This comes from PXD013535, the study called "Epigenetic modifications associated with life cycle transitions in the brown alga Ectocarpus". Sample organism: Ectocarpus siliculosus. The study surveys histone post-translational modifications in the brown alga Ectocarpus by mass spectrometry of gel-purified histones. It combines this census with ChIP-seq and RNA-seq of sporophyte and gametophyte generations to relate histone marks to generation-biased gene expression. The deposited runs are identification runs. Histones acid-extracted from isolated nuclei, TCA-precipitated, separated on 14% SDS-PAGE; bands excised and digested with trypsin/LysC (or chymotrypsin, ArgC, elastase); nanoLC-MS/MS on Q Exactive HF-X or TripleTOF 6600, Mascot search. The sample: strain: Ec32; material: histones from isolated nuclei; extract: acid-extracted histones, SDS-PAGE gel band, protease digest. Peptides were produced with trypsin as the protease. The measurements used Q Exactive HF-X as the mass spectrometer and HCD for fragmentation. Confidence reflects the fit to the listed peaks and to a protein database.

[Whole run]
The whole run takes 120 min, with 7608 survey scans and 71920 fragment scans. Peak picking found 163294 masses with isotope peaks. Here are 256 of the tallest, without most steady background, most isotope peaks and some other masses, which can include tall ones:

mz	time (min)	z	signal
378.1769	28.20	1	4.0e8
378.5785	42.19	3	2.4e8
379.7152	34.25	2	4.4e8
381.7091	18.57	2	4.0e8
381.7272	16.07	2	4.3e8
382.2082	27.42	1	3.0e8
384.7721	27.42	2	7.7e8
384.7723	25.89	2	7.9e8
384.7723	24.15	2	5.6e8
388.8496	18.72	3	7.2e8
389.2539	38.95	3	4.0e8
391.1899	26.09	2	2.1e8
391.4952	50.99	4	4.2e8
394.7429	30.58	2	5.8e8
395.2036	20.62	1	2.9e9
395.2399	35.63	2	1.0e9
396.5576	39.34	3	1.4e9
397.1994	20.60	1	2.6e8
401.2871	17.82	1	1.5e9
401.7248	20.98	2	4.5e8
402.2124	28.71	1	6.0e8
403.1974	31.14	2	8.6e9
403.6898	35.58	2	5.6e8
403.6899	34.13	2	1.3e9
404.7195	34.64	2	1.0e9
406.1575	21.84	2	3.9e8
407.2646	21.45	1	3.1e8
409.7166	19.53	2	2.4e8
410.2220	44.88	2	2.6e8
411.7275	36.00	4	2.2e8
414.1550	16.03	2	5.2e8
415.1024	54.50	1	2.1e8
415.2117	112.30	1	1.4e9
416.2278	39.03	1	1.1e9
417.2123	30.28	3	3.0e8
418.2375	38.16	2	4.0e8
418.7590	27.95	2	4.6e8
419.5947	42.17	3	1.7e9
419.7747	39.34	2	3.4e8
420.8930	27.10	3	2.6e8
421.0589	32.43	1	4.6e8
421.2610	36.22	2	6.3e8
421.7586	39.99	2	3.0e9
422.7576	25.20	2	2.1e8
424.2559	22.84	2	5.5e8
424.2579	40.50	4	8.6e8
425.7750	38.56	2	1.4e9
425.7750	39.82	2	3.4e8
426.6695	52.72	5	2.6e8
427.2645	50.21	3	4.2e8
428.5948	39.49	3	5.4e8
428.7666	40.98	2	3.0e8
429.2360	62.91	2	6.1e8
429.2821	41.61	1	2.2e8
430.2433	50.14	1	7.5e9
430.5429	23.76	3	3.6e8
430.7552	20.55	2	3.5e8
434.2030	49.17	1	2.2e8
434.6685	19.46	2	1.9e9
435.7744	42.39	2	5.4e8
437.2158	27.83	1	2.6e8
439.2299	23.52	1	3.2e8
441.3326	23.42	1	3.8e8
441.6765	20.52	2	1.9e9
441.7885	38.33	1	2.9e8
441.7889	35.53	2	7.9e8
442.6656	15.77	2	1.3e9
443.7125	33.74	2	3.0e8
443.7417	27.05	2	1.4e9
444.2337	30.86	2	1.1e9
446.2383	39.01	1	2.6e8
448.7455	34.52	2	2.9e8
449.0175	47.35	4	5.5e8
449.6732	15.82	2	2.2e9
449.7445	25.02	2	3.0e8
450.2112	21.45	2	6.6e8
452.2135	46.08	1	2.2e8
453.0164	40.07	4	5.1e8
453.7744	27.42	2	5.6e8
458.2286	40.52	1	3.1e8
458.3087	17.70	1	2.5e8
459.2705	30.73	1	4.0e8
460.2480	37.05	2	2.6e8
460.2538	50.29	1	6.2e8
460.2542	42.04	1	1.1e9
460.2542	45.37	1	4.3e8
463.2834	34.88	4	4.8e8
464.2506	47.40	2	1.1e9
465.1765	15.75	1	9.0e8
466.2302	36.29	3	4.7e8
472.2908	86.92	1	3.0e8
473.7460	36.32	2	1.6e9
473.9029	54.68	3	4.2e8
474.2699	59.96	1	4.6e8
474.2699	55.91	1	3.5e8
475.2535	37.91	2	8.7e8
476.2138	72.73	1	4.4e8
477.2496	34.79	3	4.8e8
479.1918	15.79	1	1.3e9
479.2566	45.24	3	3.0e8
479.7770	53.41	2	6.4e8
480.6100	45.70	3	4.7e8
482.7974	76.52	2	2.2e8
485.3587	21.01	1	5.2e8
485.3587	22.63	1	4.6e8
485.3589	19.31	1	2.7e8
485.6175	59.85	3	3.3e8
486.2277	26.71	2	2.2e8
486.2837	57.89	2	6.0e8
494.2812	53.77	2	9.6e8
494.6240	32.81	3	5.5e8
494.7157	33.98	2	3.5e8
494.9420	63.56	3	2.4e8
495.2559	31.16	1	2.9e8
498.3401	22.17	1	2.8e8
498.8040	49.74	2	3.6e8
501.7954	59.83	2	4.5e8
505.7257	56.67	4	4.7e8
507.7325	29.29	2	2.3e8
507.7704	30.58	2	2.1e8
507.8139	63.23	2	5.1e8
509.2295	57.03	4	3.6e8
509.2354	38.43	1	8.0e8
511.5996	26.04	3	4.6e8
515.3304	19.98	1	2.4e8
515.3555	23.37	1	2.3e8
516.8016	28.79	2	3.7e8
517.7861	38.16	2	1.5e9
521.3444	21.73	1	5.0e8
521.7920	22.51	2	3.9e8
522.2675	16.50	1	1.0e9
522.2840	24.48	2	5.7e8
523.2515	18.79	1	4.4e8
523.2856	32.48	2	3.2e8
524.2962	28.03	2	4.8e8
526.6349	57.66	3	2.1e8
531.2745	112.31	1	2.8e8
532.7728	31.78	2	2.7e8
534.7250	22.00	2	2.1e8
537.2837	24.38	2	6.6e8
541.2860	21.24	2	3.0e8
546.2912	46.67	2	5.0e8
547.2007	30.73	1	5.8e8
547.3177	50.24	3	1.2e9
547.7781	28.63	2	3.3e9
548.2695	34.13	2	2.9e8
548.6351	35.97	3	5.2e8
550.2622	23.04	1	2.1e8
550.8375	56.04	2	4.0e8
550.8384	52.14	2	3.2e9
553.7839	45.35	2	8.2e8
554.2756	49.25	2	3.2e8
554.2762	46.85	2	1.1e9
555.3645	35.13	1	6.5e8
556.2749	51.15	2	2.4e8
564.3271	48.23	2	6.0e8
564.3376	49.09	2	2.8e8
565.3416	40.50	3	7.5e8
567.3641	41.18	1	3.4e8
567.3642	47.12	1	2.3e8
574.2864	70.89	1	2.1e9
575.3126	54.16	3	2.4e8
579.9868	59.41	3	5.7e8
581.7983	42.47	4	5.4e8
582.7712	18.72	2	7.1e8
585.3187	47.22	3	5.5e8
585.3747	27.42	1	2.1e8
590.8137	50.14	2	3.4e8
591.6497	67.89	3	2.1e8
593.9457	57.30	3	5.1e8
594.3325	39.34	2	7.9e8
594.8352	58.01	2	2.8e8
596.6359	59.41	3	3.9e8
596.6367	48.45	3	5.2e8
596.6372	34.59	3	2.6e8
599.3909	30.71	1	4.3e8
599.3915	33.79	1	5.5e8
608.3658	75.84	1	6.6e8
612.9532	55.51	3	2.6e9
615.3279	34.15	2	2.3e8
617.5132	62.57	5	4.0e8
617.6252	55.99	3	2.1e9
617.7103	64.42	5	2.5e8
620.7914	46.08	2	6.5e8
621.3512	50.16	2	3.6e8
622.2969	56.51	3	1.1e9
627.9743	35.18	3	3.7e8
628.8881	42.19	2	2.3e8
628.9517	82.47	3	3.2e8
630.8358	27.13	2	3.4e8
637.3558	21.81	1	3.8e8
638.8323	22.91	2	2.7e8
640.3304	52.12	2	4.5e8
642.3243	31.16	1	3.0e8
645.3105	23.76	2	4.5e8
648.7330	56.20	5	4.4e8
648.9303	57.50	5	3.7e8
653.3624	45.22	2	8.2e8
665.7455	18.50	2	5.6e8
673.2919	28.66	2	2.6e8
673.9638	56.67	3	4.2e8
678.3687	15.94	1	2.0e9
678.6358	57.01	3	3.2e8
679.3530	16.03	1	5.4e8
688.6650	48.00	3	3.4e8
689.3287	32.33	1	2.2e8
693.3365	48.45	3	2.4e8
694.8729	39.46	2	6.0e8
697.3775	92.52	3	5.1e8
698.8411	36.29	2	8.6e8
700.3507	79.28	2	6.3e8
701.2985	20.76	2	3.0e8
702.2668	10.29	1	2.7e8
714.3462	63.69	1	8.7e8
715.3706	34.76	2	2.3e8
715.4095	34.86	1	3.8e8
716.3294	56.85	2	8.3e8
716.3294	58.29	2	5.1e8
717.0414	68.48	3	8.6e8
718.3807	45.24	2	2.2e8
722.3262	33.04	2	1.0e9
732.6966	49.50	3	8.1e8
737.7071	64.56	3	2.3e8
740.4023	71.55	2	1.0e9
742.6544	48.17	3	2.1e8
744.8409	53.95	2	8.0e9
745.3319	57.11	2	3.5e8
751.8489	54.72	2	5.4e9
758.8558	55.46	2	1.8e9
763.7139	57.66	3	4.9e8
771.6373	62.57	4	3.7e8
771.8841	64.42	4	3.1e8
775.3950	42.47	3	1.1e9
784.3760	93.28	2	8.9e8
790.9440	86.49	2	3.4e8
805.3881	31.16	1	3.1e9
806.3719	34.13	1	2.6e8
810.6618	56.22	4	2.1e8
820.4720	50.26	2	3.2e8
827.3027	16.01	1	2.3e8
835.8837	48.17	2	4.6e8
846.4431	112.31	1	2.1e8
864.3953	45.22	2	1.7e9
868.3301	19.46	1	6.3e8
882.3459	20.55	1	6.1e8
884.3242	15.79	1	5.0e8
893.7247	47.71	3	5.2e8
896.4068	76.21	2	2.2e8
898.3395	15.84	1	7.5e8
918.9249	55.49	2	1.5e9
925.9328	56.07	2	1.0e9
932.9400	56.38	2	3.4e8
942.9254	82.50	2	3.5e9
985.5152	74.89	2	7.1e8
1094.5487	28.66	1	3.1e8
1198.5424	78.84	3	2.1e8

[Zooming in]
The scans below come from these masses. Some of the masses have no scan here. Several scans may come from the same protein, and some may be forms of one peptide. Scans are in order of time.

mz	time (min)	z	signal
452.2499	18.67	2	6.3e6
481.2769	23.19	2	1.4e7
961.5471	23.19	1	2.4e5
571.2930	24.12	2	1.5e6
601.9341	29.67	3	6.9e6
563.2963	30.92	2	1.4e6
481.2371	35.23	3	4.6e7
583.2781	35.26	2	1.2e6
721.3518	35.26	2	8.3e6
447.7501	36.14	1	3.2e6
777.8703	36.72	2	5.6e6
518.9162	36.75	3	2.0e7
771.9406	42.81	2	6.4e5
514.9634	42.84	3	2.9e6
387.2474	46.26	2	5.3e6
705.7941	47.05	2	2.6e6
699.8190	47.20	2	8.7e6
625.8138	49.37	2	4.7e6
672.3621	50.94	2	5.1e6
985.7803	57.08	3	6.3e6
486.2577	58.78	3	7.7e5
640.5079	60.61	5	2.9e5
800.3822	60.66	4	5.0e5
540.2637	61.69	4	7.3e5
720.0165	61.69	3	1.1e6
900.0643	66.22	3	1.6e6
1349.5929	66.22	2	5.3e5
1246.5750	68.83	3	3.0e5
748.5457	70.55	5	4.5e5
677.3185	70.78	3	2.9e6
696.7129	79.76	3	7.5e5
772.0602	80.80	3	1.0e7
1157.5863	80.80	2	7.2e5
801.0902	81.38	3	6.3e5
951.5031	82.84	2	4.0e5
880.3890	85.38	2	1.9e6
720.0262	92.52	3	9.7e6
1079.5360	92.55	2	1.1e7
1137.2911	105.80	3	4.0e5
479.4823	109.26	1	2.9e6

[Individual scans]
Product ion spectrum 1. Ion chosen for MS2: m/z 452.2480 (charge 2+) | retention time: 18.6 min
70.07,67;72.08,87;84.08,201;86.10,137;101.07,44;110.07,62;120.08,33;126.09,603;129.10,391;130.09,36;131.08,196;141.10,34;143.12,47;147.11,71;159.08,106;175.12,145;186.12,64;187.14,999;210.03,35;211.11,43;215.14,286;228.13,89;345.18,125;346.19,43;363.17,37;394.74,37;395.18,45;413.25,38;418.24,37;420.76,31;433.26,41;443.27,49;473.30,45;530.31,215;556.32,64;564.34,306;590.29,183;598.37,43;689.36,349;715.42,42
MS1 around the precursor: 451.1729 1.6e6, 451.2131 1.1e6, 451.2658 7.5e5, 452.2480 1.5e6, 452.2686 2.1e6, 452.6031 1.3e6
Marked peaks: none made
Hits: unassigned

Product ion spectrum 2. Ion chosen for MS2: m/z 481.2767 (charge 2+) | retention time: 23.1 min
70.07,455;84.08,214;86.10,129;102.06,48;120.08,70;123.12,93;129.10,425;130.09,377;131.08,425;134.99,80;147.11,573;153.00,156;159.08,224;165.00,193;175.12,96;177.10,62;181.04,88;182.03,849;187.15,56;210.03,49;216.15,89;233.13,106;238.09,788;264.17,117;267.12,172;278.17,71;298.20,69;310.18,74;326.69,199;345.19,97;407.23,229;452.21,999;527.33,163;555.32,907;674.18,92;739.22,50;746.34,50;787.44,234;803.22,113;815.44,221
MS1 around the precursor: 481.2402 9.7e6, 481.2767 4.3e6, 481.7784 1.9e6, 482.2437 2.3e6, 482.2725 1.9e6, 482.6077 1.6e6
Marked peaks:
70.07,immonium P
84.08,immonium K-17
86.10,immonium L/I
129.10,y1-18
130.09,y1-17
147.11,y1
278.17,b5^2+
310.18,y2
326.69,b6^2+
345.19,b3
407.23,y3
527.33,a5
555.32,b5
787.44,a7
815.44,b7
Hits: {"STRPLPYK": "secure"}

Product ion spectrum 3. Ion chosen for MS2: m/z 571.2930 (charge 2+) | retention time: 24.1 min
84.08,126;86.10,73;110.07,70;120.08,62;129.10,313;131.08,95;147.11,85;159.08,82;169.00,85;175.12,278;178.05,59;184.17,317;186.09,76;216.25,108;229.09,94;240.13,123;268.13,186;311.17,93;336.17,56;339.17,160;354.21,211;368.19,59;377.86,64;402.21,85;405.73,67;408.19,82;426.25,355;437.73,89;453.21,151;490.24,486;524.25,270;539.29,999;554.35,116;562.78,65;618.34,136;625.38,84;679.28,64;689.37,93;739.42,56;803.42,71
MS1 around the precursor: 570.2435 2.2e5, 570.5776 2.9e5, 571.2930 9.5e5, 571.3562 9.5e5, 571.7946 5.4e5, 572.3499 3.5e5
Marked peaks:
84.08,immonium K-17
175.12,y1
240.13,a3
268.13,b3
311.17,a4
339.17,b4
402.21,y7^2+
405.73,y8-64^2+
426.25,y4-64
437.73,y8^2+
453.21,b5
490.24,y4
524.25,b6
539.29,precursor-64^2+
554.35,y5-64
562.78,precursor-17^2+
618.34,y5
625.38,y6-64
689.37,y6
739.42,y7-64
803.42,y7
Hits: {"[Gln->pyro-Glu]-QGVANAKPAM[Oxidation]R": "secure"}

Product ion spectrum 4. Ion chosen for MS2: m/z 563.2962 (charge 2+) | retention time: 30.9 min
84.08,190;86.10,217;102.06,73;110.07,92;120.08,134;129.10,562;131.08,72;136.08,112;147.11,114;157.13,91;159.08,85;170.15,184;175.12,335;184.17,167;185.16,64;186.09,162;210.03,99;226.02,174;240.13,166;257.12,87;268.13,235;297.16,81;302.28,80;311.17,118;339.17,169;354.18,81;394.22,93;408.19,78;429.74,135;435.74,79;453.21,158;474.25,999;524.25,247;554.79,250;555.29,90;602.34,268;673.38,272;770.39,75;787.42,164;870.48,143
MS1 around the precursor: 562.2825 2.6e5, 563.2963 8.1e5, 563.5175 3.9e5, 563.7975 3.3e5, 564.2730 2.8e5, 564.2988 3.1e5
Relative to scan 3, the neutral mass is about 15.99 Da lighter. The peaks in common include scan 3's b3, b4, b5, b6 and y1. Moved by the same mass, divided by the ion's charge: scan 3's y4 to 474.25, y5 to 602.34, y6 to 673.38, y7 to 787.42, y7^2+ to 394.22.
Marked peaks:
84.08,immonium K-17
175.12,y1
186.09,int AN
240.13,a3
257.12,int ANA
268.13,b3
311.17,a4
339.17,b4
394.22,y7^2+
429.74,y8^2+
453.21,b5
474.25,y4
524.25,b6
602.34,y5
673.38,y6
770.39,y7-17
787.42,y7
Hits: {"[Gln->pyro-Glu]-QGVANAKPAMR": "secure"}

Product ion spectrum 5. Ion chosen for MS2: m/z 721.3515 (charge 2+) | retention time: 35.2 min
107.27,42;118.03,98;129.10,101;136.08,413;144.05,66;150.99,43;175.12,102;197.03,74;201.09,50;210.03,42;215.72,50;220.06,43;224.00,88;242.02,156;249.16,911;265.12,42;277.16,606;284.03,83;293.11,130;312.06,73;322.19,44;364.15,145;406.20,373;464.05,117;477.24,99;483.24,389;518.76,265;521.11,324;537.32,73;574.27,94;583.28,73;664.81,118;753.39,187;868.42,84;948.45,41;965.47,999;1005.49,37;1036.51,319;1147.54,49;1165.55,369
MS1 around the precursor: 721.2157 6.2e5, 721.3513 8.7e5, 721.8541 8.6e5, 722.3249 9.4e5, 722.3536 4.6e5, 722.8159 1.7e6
Marked peaks:
136.08,immonium Y
175.12,y1
201.09,int EA
249.16,a2
265.12,int YE-28
277.16,b2
293.11,int YE
322.19,y2
364.15,int YEA
406.20,b3
477.24,b4
483.24,y8^2+
518.76,y9^2+
537.32,y4
574.27,y10-18^2+
583.28,y10^2+
664.81,y11^2+
753.39,y6
868.42,y7
948.45,y8-17
965.47,y8
1036.51,y9
1147.54,y10-18
1165.55,y10
Hits: {"LYEAPDSESKFR": "secure"}

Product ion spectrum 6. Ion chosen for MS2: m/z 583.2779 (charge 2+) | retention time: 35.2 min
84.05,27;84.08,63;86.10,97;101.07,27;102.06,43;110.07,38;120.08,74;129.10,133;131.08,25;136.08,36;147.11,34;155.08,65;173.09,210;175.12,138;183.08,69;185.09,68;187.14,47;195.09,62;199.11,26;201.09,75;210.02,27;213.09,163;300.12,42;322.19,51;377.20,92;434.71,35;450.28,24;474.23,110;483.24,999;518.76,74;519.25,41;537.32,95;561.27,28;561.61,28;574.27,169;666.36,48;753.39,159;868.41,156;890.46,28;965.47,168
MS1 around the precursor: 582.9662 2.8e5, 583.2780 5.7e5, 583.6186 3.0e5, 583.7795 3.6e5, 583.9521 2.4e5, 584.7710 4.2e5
Compared with scan 5, the neutral mass is about 276.15 Da lighter. The two peak together, so the shorter may have broken off the longer in the ion source. Recurring here: scan 5's y1, y2, y4, y6, y7, y8, y8^2+ and y9^2+. Moved by the same mass: that scan's b4 to 201.09 (b2 here).
Marked peaks:
84.05,immonium E-18
84.08,immonium K-17
102.06,a1
120.08,immonium F
173.09,a2
175.12,y1
183.08,b2-18
185.09,int PD-28
201.09,b2
213.09,int PD
300.12,int PDS
322.19,y2
377.20,y6^2+
434.71,y7^2+
450.28,y3
474.23,y8-18^2+
483.24,y8^2+
518.76,y9^2+
537.32,y4
574.27,precursor-18^2+
666.36,y5
753.39,y6
868.41,y7
965.47,y8
Hits: {"EAPDSESKFR": "secure"}

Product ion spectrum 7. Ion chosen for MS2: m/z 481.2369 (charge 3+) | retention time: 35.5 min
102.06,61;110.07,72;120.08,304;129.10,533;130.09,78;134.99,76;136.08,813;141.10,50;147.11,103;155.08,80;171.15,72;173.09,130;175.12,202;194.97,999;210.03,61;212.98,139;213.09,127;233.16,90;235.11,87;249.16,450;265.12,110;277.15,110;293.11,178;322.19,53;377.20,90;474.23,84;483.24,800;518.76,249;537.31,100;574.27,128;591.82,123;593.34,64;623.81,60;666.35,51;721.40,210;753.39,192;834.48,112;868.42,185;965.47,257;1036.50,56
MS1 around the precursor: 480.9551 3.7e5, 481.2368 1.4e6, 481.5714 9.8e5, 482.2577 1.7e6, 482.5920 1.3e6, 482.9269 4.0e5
Same neutral mass as scan 5, at another charge and at about the same time. Recurring here: that scan's y2, y4, y6, y7, y8, y8^2+, y9 and y9^2+.
Marked peaks:
102.06,immonium E
120.08,immonium F
136.08,immonium Y
175.12,y1
213.09,int PD
249.16,a2
265.12,int YE-28
277.15,b2
293.11,int YE
322.19,y2
377.20,y6^2+
474.23,y8-18^2+
483.24,y8^2+
518.76,y9^2+
537.31,y4
574.27,y10-18^2+
666.35,y5
753.39,y6
868.42,y7
965.47,y8
1036.50,y9
Hits: {"LYEAPDSESKFR": "secure"}

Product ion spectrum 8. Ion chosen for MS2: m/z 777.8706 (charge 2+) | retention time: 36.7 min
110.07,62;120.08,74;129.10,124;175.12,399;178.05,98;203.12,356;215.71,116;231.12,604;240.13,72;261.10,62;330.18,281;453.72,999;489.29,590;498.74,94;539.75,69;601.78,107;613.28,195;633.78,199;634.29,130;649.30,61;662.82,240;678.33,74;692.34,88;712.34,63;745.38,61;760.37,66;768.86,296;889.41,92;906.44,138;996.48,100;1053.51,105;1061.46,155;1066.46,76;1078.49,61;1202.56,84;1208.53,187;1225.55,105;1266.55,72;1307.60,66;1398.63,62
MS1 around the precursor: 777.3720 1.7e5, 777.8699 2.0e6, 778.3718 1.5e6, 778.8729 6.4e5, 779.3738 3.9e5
Marked peaks:
120.08,immonium F
175.12,y1
203.12,a2
231.12,b2
330.18,b3
453.72,y8^2+
489.29,y4
539.75,y10^2+
613.28,y11^2+
649.30,b6
662.82,y12^2+
712.34,y13^2+
768.86,precursor-18^2+
889.41,y8-17
906.44,y8
1061.46,y10-17
1066.46,b10
1078.49,y10
1208.53,y11-17
1225.55,y11
1307.60,y12-17
Hits: {"MVVFGDSQSDTGRR": "secure"}

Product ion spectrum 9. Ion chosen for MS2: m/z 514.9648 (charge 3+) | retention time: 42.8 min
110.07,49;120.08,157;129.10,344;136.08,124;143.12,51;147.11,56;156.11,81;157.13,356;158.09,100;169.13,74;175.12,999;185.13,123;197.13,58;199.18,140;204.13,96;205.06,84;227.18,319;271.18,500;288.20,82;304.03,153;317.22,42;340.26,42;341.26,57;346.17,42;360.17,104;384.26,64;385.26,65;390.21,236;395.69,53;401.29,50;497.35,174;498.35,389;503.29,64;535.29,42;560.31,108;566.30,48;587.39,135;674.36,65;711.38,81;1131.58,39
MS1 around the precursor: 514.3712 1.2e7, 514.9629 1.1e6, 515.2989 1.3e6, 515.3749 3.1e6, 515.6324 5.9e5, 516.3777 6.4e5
Marked peaks:
120.08,immonium F
157.13,a2
158.09,y1-17
175.12,y1
185.13,b2
390.21,y3
503.29,y4
560.31,y5
566.30,y10^2+
674.36,y6
1131.58,y10
Hits: {"AIVKPVFNNGISQR": "secure"}

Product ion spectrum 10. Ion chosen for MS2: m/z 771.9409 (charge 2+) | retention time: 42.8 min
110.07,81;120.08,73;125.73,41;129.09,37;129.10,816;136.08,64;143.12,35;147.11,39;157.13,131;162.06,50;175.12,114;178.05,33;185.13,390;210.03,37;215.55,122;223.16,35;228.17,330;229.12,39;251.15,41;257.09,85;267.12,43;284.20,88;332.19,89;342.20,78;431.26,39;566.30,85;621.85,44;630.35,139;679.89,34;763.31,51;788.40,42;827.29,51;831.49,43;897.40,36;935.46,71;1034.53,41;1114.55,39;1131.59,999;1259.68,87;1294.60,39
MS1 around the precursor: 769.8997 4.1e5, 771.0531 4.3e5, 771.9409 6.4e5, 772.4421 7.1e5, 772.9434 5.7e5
Same neutral mass as scan 9, in a different charge state and at about the same time. The peaks in common include that scan's b2, y1, y10 and y10^2+.
Marked peaks:
120.08,immonium F
157.13,a2
175.12,y1
185.13,b2
228.17,int VK
284.20,b3
566.30,y10^2+
630.35,y11^2+
679.89,y12^2+
788.40,y7
935.46,y8
1034.53,y9
1131.59,y10
1259.68,y11
Hits: {"AIVKPVFNNGISQR": "secure"}

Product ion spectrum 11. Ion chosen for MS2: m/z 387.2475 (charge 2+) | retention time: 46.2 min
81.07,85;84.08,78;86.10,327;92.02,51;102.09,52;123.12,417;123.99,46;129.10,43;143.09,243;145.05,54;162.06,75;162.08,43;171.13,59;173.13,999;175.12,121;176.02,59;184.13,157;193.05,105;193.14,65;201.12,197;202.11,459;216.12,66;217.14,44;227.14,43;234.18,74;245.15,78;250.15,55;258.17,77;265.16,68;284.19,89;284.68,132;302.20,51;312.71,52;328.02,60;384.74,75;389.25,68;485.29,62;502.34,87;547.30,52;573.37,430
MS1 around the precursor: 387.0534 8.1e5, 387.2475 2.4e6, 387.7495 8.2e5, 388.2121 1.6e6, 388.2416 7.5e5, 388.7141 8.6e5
Marked peaks:
86.10,immonium L/I
173.13,a2
175.12,y1
201.12,b2
389.25,y3
502.34,y4
573.37,y5
Hits: {"SIALTIR": "favoured"}

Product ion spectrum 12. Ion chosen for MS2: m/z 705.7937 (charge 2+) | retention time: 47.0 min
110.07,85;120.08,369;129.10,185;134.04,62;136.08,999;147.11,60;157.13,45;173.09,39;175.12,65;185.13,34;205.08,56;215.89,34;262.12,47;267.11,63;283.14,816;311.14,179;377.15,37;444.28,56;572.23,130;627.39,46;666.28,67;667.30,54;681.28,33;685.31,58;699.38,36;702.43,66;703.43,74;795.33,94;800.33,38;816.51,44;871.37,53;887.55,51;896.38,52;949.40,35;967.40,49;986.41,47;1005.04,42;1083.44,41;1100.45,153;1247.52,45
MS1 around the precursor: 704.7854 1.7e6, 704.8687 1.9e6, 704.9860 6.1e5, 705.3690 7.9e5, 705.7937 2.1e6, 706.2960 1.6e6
Marked peaks:
110.07,immonium H
120.08,immonium F
134.04,y1
136.08,immonium Y
173.09,int TA
205.08,y2
262.12,int FN
267.11,int HE
283.14,a2
311.14,b2
377.15,int FND
572.23,y5
685.31,y6
871.37,y8
986.41,y9
1100.45,y10
1247.52,y11
Hits: {"YFNDADLHETAD": "secure"}

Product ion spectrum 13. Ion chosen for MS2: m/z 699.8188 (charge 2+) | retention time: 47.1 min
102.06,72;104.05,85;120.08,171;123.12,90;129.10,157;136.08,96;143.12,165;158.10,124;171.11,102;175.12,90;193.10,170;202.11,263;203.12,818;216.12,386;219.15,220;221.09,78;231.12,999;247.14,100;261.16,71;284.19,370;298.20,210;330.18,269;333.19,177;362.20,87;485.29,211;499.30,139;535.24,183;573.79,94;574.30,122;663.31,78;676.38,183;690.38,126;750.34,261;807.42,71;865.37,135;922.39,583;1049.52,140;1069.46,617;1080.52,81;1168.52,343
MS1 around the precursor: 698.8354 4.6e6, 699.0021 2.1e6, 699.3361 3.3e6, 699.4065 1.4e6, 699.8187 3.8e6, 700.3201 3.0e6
Relative to scan 8, this peptide measures about 156.10 Da lighter. Recurring here: scan 8's b2, b3 and y1. Shifted by that mass: scan 8's y4 to 333.19 (y3 here), y8 to 750.34 (y7 here), y10 to 922.39 (y9 here), y11 to 1069.46 (y10 here).
Marked peaks:
104.05,immonium M
120.08,immonium F
175.12,y1
203.12,a2
219.15,int VF-28
231.12,b2
247.14,int VF
330.18,b3
333.19,y3
663.31,y6
750.34,y7
865.37,y8
922.39,y9
1069.46,y10
1168.52,y11
Hits: {"MVVFGDSQSDTGR": "secure"}

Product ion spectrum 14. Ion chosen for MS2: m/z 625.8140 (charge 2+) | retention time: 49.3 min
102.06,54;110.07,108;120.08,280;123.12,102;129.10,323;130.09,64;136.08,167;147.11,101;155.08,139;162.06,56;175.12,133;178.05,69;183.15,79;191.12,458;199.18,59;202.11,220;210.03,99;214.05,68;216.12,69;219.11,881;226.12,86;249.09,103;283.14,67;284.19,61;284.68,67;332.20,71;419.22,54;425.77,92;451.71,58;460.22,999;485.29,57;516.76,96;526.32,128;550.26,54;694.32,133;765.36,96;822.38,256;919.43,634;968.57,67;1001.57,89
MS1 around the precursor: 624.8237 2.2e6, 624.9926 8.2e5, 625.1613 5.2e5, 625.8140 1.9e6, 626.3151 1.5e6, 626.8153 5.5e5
Marked peaks:
120.08,immonium F
129.10,y1-18
130.09,y1-17
147.11,y1
155.08,int PG
191.12,a2
219.11,b2
226.12,int PGA
283.14,int PGAG
332.20,b3
419.22,y4
451.71,y10-17^2+
460.22,y10^2+
516.76,y11^2+
550.26,y5
694.32,y7
765.36,y8
822.38,y9
919.43,y10
Hits: {"AFLPGAGSMTNGK": "secure"}

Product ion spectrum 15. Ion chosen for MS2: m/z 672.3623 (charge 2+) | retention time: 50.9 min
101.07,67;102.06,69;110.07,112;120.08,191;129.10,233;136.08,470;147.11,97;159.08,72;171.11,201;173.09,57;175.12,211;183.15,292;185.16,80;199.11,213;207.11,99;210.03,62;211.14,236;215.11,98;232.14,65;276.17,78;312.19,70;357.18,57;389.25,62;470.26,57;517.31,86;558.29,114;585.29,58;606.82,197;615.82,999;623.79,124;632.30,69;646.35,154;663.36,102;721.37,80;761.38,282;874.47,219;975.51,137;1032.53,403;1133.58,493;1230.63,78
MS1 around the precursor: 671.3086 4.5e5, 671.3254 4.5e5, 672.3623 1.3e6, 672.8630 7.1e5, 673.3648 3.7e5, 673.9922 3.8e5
Marked peaks:
101.07,immonium Q
102.06,immonium E
159.08,int TG
171.11,int PT-28
175.12,y1
183.15,a2
199.11,int PT
211.14,b2
276.17,y2
312.19,b3
357.18,int PTGT
389.25,y3
470.26,b5
517.31,y4
558.29,y10-18^2+
585.29,int PTGTLD
606.82,y11-18^2+
615.82,y11^2+
646.35,y5
663.36,precursor-18^2+
761.38,y6
874.47,y7
975.51,y8
1032.53,y9
1133.58,y10
1230.63,y11
Hits: {"LPTGTLDEQITR": "secure"}

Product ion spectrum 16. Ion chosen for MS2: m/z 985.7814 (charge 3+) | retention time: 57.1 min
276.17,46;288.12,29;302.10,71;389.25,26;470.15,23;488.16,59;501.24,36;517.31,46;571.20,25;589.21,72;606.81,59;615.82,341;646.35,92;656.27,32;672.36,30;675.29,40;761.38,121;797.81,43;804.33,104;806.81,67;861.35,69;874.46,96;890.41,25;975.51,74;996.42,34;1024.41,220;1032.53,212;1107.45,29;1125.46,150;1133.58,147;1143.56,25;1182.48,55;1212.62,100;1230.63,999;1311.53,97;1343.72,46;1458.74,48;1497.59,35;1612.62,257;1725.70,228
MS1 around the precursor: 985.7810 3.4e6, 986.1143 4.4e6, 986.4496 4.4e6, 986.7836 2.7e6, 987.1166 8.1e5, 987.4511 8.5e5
Compared with scan 15, the neutral mass is about 1611.61 Da heavier. Shared peaks include scan 15's y5, y6, y7, y8, y9, y10, y11 and y11^2+.
Marked peaks:
276.17,y2
288.12,int TGE
302.10,int GED
389.25,y3
517.31,y4
606.81,y11-18^2+
615.82,y11^2+
646.35,y5
656.27,b11^2+
672.36,y12^2+
675.29,b5
761.38,y6
797.81,b14-18^2+
804.33,b6
806.81,b14^2+
861.35,b7
874.46,y7
975.51,y8
996.42,a8
1024.41,b8
1032.53,y9
1107.45,b9-18
1125.46,b9
1133.58,y10
1182.48,b10
1212.62,y11-18
1230.63,y11
1311.53,b11
1343.72,y12
1458.74,y13
1497.59,b13
1612.62,b14
1725.70,b15
Hits: {"TR[Methyl]ENC[Carbamidomethyl]EGYTGEGEDLPTGTLDEQITR": "secure"}

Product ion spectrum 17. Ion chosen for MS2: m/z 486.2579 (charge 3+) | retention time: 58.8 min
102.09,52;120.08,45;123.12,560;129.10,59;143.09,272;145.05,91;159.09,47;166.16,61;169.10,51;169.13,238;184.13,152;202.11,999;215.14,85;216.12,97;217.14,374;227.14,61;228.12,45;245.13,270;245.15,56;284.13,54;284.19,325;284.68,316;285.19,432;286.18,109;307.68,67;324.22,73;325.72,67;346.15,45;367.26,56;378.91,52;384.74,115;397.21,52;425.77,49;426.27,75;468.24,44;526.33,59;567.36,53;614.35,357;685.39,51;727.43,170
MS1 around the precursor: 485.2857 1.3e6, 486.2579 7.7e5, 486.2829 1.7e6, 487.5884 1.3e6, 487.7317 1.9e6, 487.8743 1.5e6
Marked peaks:
120.08,immonium F
129.10,y1-18
159.09,immonium W
215.14,a2
Hits: {"LEPAWTTLHFNK": "uncertain"}

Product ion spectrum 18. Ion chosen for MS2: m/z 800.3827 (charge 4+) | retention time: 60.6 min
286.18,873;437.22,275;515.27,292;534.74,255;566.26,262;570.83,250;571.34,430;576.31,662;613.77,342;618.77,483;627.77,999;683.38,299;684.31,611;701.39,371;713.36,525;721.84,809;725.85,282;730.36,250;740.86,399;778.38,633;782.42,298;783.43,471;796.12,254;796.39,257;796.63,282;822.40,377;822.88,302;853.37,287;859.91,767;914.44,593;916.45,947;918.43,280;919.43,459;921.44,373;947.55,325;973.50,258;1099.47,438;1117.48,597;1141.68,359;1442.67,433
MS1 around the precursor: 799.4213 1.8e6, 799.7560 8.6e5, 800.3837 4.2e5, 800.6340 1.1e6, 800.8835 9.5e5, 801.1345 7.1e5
Marked peaks:
437.22,b4
566.26,b5
576.31,y6
618.77,b11-18^2+
627.77,b11^2+
684.31,b12^2+
713.36,y7
721.84,y14^2+
740.86,b13^2+
778.38,y15^2+
796.12,precursor-17^4+
822.40,b14^2+
853.37,b8
859.91,y16^2+
914.44,y9
916.45,y17^2+
921.44,y25^3+
1099.47,b10-18
1117.48,b10
1442.67,y14
Hits: {"ADLHETADYTHIIYIGNEDLNSHSAATAR": "probable"}

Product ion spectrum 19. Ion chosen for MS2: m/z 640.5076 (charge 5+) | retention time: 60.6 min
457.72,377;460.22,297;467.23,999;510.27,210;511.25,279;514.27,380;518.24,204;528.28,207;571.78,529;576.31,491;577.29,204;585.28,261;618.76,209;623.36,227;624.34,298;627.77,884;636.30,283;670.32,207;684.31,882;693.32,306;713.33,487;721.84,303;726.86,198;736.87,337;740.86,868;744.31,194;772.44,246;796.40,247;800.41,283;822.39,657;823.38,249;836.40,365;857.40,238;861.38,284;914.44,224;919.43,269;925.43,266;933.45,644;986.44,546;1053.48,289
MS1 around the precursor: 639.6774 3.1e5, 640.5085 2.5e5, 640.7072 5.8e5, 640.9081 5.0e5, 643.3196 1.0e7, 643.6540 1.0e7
Same neutral mass as scan 18, at another charge and at about the same time. Shared peaks include scan 18's b11^2+, b12^2+, b13^2+, b14^2+, y6, y9 and y14^2+.
Marked peaks:
457.72,y9^2+
514.27,y10^2+
571.78,y11^2+
576.31,y6
618.76,b11-18^2+
627.77,b11^2+
636.30,y12^2+
684.31,b12^2+
693.32,y13^2+
713.33,y14-17^2+
721.84,y14^2+
740.86,b13^2+
800.41,y8
822.39,b14^2+
914.44,y9
Hits: {"ADLHETADYTHIIYIGNEDLNSHSAATAR": "probable"}

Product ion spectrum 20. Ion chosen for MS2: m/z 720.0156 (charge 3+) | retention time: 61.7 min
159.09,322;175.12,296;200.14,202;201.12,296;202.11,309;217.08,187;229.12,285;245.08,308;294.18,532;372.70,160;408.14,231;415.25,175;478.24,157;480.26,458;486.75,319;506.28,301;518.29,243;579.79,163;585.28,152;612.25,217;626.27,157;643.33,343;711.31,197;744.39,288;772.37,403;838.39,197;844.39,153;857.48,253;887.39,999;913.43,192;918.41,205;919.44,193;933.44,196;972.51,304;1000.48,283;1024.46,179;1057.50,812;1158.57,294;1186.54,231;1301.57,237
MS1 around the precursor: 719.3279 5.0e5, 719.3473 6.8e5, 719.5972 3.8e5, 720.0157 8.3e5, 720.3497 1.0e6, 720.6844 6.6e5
Marked peaks:
159.09,immonium W
200.14,b2
201.12,int DL-28
217.08,int TD
229.12,int DL
245.08,int DE
294.18,y2
372.70,b7^2+
408.14,int DEY
478.24,b9-17^2+
480.26,y3
486.75,b9^2+
579.79,b11^2+
643.33,y4
744.39,b7
772.37,y5
857.48,b8
887.39,y6
972.51,b9
1000.48,y7
1057.50,y8
1158.57,b11
1186.54,y9
1301.57,y10
Hits: {"KAAKETDLDEGLDEYWFK": "secure"}

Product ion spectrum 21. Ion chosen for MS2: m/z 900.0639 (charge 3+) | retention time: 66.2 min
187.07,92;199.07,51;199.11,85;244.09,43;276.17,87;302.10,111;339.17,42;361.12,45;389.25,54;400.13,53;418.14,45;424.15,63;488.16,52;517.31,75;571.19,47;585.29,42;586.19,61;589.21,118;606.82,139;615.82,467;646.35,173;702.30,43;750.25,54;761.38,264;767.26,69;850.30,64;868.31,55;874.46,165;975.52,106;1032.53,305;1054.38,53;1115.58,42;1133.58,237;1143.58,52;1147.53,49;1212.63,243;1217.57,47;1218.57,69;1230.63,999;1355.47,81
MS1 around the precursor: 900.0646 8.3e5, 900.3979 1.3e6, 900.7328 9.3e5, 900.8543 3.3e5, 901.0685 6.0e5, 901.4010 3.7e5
Against scan 15, the neutral mass is about 1354.46 Da heavier. Recurring here: that scan's y5, y6, y7, y8, y9, y10, y11 and y11^2+.
Marked peaks:
187.07,int EG
199.11,int PT
244.09,b2
276.17,y2
302.10,int GED
361.12,int C[Propionamide]EG
389.25,y3
400.13,b3-18
418.14,b3
517.31,y4
585.29,int PTGTLD
586.19,b5-18
606.82,y11-18^2+
615.82,y11^2+
646.35,y5
750.25,b6-17
761.38,y6
767.26,b6
850.30,b7-18
874.46,y7
975.52,y8
1032.53,y9
1054.38,b9
1115.58,y10-18
1133.58,y10
1212.63,y11-18
1230.63,y11
1355.47,b12
Hits: {"ENC[Propionamide]EGYTGEGEDLPTGTLDEQITR": "probable"}

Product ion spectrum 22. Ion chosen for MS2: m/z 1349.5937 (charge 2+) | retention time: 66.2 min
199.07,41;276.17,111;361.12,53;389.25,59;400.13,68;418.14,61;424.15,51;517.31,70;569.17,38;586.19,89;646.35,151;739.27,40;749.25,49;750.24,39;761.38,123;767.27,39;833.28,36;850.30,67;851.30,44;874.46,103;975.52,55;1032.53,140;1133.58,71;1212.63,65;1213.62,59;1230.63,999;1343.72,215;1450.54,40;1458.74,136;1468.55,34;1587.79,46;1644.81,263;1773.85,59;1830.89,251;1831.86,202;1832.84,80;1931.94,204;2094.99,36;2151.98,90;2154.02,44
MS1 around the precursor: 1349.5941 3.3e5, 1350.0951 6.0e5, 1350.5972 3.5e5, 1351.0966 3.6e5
Same neutral mass as scan 21, at another charge and at about the same time. Shared peaks include that scan's y4, y5, y6, y7, y8, y9, y10 and y11.
Marked peaks:
276.17,y2
361.12,int C[Propionamide]EG
389.25,y3
400.13,b3-18
418.14,b3
517.31,y4
586.19,b5-18
646.35,y5
739.27,a6
749.25,b6-18
750.24,b6-17
761.38,y6
767.27,b6
850.30,b7-18
851.30,b7-17
874.46,y7
975.52,y8
1032.53,y9
1133.58,y10
1212.63,y11-18
1213.62,y11-17
1230.63,y11
1343.72,y12
1450.54,b13-18
1458.74,y13
1468.55,b13
1587.79,y14
1644.81,y15
1773.85,y16
1830.89,y17
1931.94,y18
2094.99,y19
Hits: {"ENC[Propionamide]EGYTGEGEDLPTGTLDEQITR": "favoured"}

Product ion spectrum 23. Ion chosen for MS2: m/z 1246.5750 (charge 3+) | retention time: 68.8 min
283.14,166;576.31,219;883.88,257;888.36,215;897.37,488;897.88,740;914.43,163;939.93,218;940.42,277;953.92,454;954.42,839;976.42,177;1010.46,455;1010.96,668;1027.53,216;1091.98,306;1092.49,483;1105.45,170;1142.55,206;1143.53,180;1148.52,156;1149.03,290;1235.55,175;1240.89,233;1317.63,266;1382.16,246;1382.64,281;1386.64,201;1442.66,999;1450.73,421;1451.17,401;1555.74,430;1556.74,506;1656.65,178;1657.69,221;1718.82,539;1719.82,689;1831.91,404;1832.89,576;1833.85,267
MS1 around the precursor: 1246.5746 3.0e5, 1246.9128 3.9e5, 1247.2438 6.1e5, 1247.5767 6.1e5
Against scan 18, this peptide measures about 539.20 Da heavier. Shared peaks include scan 18's y6, y9 and y14. Moved by the same mass, divided by the ion's charge: scan 18's b4 to 976.42 (b8 here), b5 to 1105.45 (b9 here), b10 to 1656.65 (b14 here), b11^2+ to 897.37 (b15^2+ here), b12^2+ to 953.92 (b16^2+ here).
Marked peaks:
283.14,a2
576.31,y6
888.36,b15-18^2+
897.37,b15^2+
897.88,b15^2+ iso1
914.43,y9
953.92,b16^2+
954.42,b16^2+ iso1
976.42,b8
1010.46,b17^2+
1010.96,b17^2+ iso1
1027.53,y10
1091.98,b18^2+
1092.49,b18^2+ iso1
1105.45,b9
1142.55,y11
1148.52,b19^2+
1240.89,precursor-17^3+
1442.66,y14
1555.74,y15
1556.74,y15 iso1
1656.65,b14
1718.82,y16
1719.82,y16 iso1
1831.91,y17
Hits: {"YFNDADLHETADYTHIIYIGNEDLNSHSAATAR": "probable"}

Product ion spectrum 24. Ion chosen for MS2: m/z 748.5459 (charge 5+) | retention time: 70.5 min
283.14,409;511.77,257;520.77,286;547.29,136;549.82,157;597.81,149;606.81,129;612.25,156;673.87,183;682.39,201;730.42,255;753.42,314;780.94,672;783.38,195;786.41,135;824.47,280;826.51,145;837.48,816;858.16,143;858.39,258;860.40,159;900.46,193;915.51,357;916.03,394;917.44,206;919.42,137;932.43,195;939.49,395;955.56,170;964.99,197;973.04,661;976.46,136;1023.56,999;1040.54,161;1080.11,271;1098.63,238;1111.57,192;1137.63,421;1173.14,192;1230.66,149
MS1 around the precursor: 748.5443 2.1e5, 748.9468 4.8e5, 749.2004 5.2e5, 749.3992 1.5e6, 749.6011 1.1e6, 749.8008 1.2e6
Marked peaks:
283.14,a2
783.38,y8-17
860.40,y16^2+
964.99,y18-17^2+
Hits: {"YFNDADLHETADYTHIIYIGN[Deamidated]EDLNSHSAATAR": "outside chance", "YFNDADLHETADYTHIIYIGNEDLN[Deamidated]SHSAATAR": "outside chance"}
The peaks do not settle the modification site.

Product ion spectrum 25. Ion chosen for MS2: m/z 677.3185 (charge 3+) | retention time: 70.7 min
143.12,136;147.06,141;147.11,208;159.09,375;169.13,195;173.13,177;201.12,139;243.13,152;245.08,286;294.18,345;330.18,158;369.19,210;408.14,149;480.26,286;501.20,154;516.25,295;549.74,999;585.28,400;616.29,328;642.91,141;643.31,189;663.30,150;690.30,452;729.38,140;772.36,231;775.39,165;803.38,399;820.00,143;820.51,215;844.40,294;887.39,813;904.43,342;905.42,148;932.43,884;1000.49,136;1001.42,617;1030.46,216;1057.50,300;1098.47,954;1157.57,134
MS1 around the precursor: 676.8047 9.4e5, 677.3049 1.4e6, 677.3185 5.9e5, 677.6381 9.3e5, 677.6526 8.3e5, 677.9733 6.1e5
Against scan 20, this peptide measures about 128.09 Da lighter. Shared peaks include scan 20's y2, y3, y5, y6, y7 and y8. Moved by the same mass: scan 20's b7 to 616.29 (b6 here), b8 to 729.38 (b7 here), b9 to 844.40 (b8 here), b11 to 1030.46 (b10 here).
Marked peaks:
147.11,y1
159.09,immonium W
294.18,y2
408.14,int DEY
480.26,y3
616.29,b6
729.38,b7
772.36,y5
844.40,b8
887.39,y6
1000.49,y7
1030.46,b10
1057.50,y8
Hits: {"AAKETDLDEGLDEYWFK": "secure"}

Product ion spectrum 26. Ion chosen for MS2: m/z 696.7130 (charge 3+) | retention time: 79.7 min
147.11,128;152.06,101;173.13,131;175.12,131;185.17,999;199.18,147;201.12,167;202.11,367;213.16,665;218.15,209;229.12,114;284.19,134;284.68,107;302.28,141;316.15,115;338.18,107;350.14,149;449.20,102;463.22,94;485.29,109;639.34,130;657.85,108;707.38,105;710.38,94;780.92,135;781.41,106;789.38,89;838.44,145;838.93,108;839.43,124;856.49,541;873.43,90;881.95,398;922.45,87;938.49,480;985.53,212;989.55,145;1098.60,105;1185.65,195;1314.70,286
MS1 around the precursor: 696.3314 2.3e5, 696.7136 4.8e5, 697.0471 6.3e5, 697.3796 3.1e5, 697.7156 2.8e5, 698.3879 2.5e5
Marked peaks:
147.11,y1
185.17,a2
201.12,y2-17
213.16,b2
218.15,y2
229.12,int VE
316.15,int LSD
350.14,int SDF
449.20,int SDFV
639.34,int PEKNAV
657.85,y12^2+
707.38,y13^2+
780.92,y14^2+
838.44,y15^2+
856.49,y8
873.43,y16-17^2+
881.95,y16^2+
938.49,y17^2+
985.53,y9
1098.60,y10
1185.65,y11
1314.70,y12
Hits: {"VLLSDFVESLEPEKNAVAK": "secure"}

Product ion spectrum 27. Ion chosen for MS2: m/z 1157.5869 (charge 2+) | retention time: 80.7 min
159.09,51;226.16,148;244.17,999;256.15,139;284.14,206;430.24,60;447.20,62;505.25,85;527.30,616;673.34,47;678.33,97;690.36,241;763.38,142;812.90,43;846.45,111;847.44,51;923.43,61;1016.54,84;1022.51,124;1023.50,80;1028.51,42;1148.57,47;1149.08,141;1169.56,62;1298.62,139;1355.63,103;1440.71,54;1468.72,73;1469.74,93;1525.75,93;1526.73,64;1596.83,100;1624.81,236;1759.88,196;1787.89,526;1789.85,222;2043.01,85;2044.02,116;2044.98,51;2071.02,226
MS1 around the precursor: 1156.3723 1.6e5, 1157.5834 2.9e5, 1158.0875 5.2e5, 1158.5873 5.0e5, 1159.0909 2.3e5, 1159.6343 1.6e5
Marked peaks:
159.09,immonium W
226.16,y2-18
244.17,y2
256.15,int PW-28
284.14,int PW
430.24,y3
447.20,int YPW
505.25,b4
527.30,y4
673.34,b6
678.33,b12^2+
690.36,y5
763.38,b14^2+
812.90,b15^2+
846.45,y7
923.43,b8
1016.54,y9
1022.51,b9
1148.57,precursor-18^2+
1149.08,precursor-17^2+
1169.56,b10
1298.62,b11
1355.63,b12
1468.72,b13
1525.75,b14
1624.81,b15
1759.88,a16
1787.89,b16
2043.01,a18
2044.02,a18 iso1
2071.02,b18
Hits: {"RYNAPASYVFEGIGVYPWPK": "secure"}

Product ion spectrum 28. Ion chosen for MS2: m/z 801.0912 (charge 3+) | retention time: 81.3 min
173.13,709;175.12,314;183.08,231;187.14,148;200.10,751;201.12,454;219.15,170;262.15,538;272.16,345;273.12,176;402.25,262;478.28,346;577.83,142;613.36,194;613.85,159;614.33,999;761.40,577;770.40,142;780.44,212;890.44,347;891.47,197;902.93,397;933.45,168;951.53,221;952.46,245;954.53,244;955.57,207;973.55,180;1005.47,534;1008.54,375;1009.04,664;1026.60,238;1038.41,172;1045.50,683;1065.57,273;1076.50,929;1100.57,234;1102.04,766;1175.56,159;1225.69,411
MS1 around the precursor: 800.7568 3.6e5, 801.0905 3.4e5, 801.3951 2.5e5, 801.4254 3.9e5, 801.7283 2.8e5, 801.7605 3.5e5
Marked peaks:
173.13,a2
175.12,y1
200.10,int AQ
201.12,b2
272.16,b3
402.25,y3
478.28,b9^2+
577.83,b11^2+
613.36,b12^2+
614.33,y5
761.40,y6
890.44,y7
1005.47,y8
1026.60,b10
1076.50,y9
1100.57,y20^2+
1175.56,y10
1225.69,b12
Hits: {"SIALTIRAEAQAVADEFPDQVR via the M+1 peak": "secure"}

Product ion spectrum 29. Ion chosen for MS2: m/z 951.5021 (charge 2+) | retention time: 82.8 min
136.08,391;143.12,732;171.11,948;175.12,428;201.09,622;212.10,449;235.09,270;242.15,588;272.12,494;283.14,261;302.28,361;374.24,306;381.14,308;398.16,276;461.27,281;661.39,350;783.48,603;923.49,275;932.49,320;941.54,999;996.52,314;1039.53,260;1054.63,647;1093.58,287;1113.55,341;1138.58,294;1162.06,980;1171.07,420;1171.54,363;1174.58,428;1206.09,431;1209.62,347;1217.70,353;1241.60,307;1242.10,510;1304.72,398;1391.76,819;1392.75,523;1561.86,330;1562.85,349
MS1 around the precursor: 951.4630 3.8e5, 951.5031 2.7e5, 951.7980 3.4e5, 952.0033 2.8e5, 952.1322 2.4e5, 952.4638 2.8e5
Marked peaks:
136.08,immonium Y
175.12,y1
212.10,b2
381.14,b4-17
398.16,b4
783.48,y7
941.54,y9
1054.63,y10
1217.70,y11
1304.72,y12
1391.76,y13
1561.86,y15
Hits: {"NPEGLSSYIGTPLGEIVR": "secure"}

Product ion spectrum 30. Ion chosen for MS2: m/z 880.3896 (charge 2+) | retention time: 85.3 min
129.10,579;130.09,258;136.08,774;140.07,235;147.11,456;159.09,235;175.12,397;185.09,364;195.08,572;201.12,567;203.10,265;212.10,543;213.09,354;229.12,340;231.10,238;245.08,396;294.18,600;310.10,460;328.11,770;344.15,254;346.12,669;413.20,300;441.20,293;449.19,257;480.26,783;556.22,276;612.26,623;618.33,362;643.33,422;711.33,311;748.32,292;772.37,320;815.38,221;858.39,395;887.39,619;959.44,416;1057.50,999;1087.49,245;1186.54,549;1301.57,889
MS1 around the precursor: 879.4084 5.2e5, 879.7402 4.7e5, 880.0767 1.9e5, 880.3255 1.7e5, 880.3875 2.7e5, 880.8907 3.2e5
Compared with scan 25, this peptide measures about 270.17 Da lighter. The peaks in common include that scan's y1, y2, y3, y5, y6 and y8. Moved by the same mass: scan 25's b6 to 346.12 (b3 here).
Marked peaks:
129.10,y1-18
130.09,y1-17
136.08,immonium Y
147.11,y1
159.09,immonium W
201.12,int DL-28
203.10,a2
213.09,b2-18
229.12,int DL
231.10,b2
245.08,int DE
294.18,y2
328.11,b3-18
344.15,int DLD
346.12,b3
441.20,b4-18
480.26,y3
556.22,b5-18
643.33,y4
772.37,y5
887.39,y6
1057.50,y8
1186.54,y9
1301.57,y10
Hits: {"ETDLDEGLDEYWFK": "secure"}

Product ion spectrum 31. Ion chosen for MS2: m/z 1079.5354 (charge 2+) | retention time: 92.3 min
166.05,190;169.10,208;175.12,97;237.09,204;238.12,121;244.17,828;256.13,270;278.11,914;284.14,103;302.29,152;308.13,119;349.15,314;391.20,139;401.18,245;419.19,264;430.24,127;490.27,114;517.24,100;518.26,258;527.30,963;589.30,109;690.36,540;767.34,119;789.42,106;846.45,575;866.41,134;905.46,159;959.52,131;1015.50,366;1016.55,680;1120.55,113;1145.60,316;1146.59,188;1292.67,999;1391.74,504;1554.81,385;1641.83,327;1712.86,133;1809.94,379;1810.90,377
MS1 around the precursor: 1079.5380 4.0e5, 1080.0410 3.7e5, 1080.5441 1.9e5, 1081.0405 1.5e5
Relative to scan 27, the neutral mass is about 156.10 Da lighter. Recurring here: that scan's y2, y3, y4, y5, y7 and y9. Shifted by that mass: scan 27's b4 to 349.15 (b3 here), b6 to 517.24 (b5 here), b8 to 767.34 (b7 here), b9 to 866.41 (b8 here).
Marked peaks:
169.10,int AP
238.12,int PAS-18
244.17,y2
256.13,int PAS
278.11,b2
284.14,int PW
349.15,b3
419.19,int PASY
430.24,y3
517.24,b5
518.26,int PASYV
527.30,y4
690.36,y5
767.34,b7
789.42,y6
846.45,y7
866.41,b8
905.46,y16^2+
959.52,y8
1016.55,y9
1145.60,y10
1292.67,y11
1391.74,y12
1554.81,y13
1641.83,y14
1712.86,y15
1809.94,y16
Hits: {"YNAPASYVFEGIGVYPWPK": "secure"}

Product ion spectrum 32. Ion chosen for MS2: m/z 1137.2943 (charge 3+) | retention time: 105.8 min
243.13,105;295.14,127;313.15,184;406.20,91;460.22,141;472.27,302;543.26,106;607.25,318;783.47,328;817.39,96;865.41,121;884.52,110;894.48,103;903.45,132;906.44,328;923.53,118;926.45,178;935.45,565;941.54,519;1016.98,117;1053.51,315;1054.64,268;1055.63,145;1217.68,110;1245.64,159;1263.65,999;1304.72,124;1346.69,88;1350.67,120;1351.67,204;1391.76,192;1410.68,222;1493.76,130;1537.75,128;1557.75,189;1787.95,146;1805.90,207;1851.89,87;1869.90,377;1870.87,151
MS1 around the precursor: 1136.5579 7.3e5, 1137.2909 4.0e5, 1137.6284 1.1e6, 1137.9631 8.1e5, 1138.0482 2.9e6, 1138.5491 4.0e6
Compared with scan 29, this peptide measures about 1507.87 Da heavier. The peaks in common include scan 29's y7, y10, y11, y12 and y13.
Marked peaks:
783.47,y7
884.52,y8
894.48,y17^2+
923.53,b10-18
941.54,b10
1054.64,y10
1217.68,y11
1304.72,y12
1391.76,y13
1787.95,y17
Hits: {"LIDAGVTGTILLGNIGNPEGLSSYIGTPLGEIVR": "uncertain"}

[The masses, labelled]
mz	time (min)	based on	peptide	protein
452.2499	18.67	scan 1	unlabelled	-
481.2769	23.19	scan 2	STRPLPYK	Uncharacterized protein (D8LCE7)
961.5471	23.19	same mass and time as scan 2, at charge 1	STRPLPYK	Uncharacterized protein (D8LCE7)
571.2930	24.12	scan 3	[Gln->pyro-Glu]-QGVANAKPAM[Oxidation]R	Chromatin target of PRMT1 protein C-terminal domain-containing protein (D7FLE1)
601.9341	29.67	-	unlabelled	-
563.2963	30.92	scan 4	[Gln->pyro-Glu]-QGVANAKPAMR	Chromatin target of PRMT1 protein C-terminal domain-containing protein (D7FLE1)
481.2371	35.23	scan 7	LYEAPDSESKFR	Uncharacterized protein (D8LCE7)
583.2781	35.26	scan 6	EAPDSESKFR	Uncharacterized protein (D8LCE7)
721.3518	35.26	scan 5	LYEAPDSESKFR	Uncharacterized protein (D8LCE7)
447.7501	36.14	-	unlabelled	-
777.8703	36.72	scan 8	MVVFGDSQSDTGRR	Uncharacterized protein (D8LCE7)
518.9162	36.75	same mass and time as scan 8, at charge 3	MVVFGDSQSDTGRR	Uncharacterized protein (D8LCE7)
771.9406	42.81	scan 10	AIVKPVFNNGISQR	Chromatin target of PRMT1 protein C-terminal domain-containing protein (D7FLE1)
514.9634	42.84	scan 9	AIVKPVFNNGISQR	Chromatin target of PRMT1 protein C-terminal domain-containing protein (D7FLE1)
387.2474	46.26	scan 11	SIALTIR (uncertain)	Uncharacterized protein (D8LCE7), if the peptide is right
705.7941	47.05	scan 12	YFNDADLHETAD	Uncharacterized protein (D8LCE7)
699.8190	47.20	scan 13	MVVFGDSQSDTGR	Uncharacterized protein (D8LCE7)
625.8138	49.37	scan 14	AFLPGAGSMTNGK	Uncharacterized protein (D8LCE7)
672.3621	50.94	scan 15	LPTGTLDEQITR	Uncharacterized protein (D8LCE7)
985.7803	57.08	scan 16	TR[Methyl]ENC[Carbamidomethyl]EGYTGEGEDLPTGTLDEQITR	Uncharacterized protein (D8LCE7)
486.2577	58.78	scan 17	LEPAWTTLHFNK (uncertain)	DHAR, if the peptide is right
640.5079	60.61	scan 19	ADLHETADYTHIIYIGNEDLNSHSAATAR	Uncharacterized protein (D8LCE7)
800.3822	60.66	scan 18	ADLHETADYTHIIYIGNEDLNSHSAATAR	Uncharacterized protein (D8LCE7)
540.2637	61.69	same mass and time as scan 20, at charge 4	KAAKETDLDEGLDEYWFK	Chromatin target of PRMT1 protein C-terminal domain-containing protein (D7FLE1)
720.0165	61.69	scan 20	KAAKETDLDEGLDEYWFK	Chromatin target of PRMT1 protein C-terminal domain-containing protein (D7FLE1)
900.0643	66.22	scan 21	ENC[Propionamide]EGYTGEGEDLPTGTLDEQITR	Uncharacterized protein (D8LCE7)
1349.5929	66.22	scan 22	ENC[Propionamide]EGYTGEGEDLPTGTLDEQITR (uncertain)	Uncharacterized protein (D8LCE7), if the peptide is right
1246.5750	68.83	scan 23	YFNDADLHETADYTHIIYIGNEDLNSHSAATAR	Uncharacterized protein (D8LCE7)
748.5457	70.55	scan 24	YFNDADLHETADYTHIIYIGN[Deamidated]EDLNSHSAATAR (only a guess)	Uncharacterized protein (D8LCE7), if the peptide is right
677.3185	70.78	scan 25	AAKETDLDEGLDEYWFK	Chromatin target of PRMT1 protein C-terminal domain-containing protein (D7FLE1)
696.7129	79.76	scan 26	VLLSDFVESLEPEKNAVAK	DHAR
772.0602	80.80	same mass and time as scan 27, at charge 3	RYNAPASYVFEGIGVYPWPK	Uncharacterized protein (D8LCE7)
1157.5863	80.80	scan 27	RYNAPASYVFEGIGVYPWPK	Uncharacterized protein (D8LCE7)
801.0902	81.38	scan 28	SIALTIRAEAQAVADEFPDQVR via the M+1 peak	Uncharacterized protein (D8LCE7)
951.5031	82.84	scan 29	NPEGLSSYIGTPLGEIVR	Uncharacterized protein (D8LCE7)
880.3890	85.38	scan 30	ETDLDEGLDEYWFK	Chromatin target of PRMT1 protein C-terminal domain-containing protein (D7FLE1)
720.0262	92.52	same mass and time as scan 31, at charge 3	YNAPASYVFEGIGVYPWPK	Uncharacterized protein (D8LCE7)
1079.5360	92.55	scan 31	YNAPASYVFEGIGVYPWPK	Uncharacterized protein (D8LCE7)
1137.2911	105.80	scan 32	LIDAGVTGTILLGNIGNPEGLSSYIGTPLGEIVR (uncertain)	Uncharacterized protein (D8LCE7), if the peptide is right
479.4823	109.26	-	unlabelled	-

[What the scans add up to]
- Scans 2, 5, 6, 7, 8, 12, 13, 14, 15, 16, 18, 19, 21, 23, 27, 28, 29 and 31: 16 peptides of Uncharacterized protein (Esi_0103_0021, D8LCE7). These scans cover residues 34-41, 49-106, 133-191 and 256-295 of its 430 residues. Scans 11, 22, 24 and 32 may belong here too.
- Scans 3, 4, 9, 10, 20, 25 and 30: 5 peptides of Chromatin target of PRMT1 protein C-terminal domain-containing protein (Esi_0159_0036, D7FLE1). These scans cover residues 6-19, 40-50 and 152-169 of its 227 residues.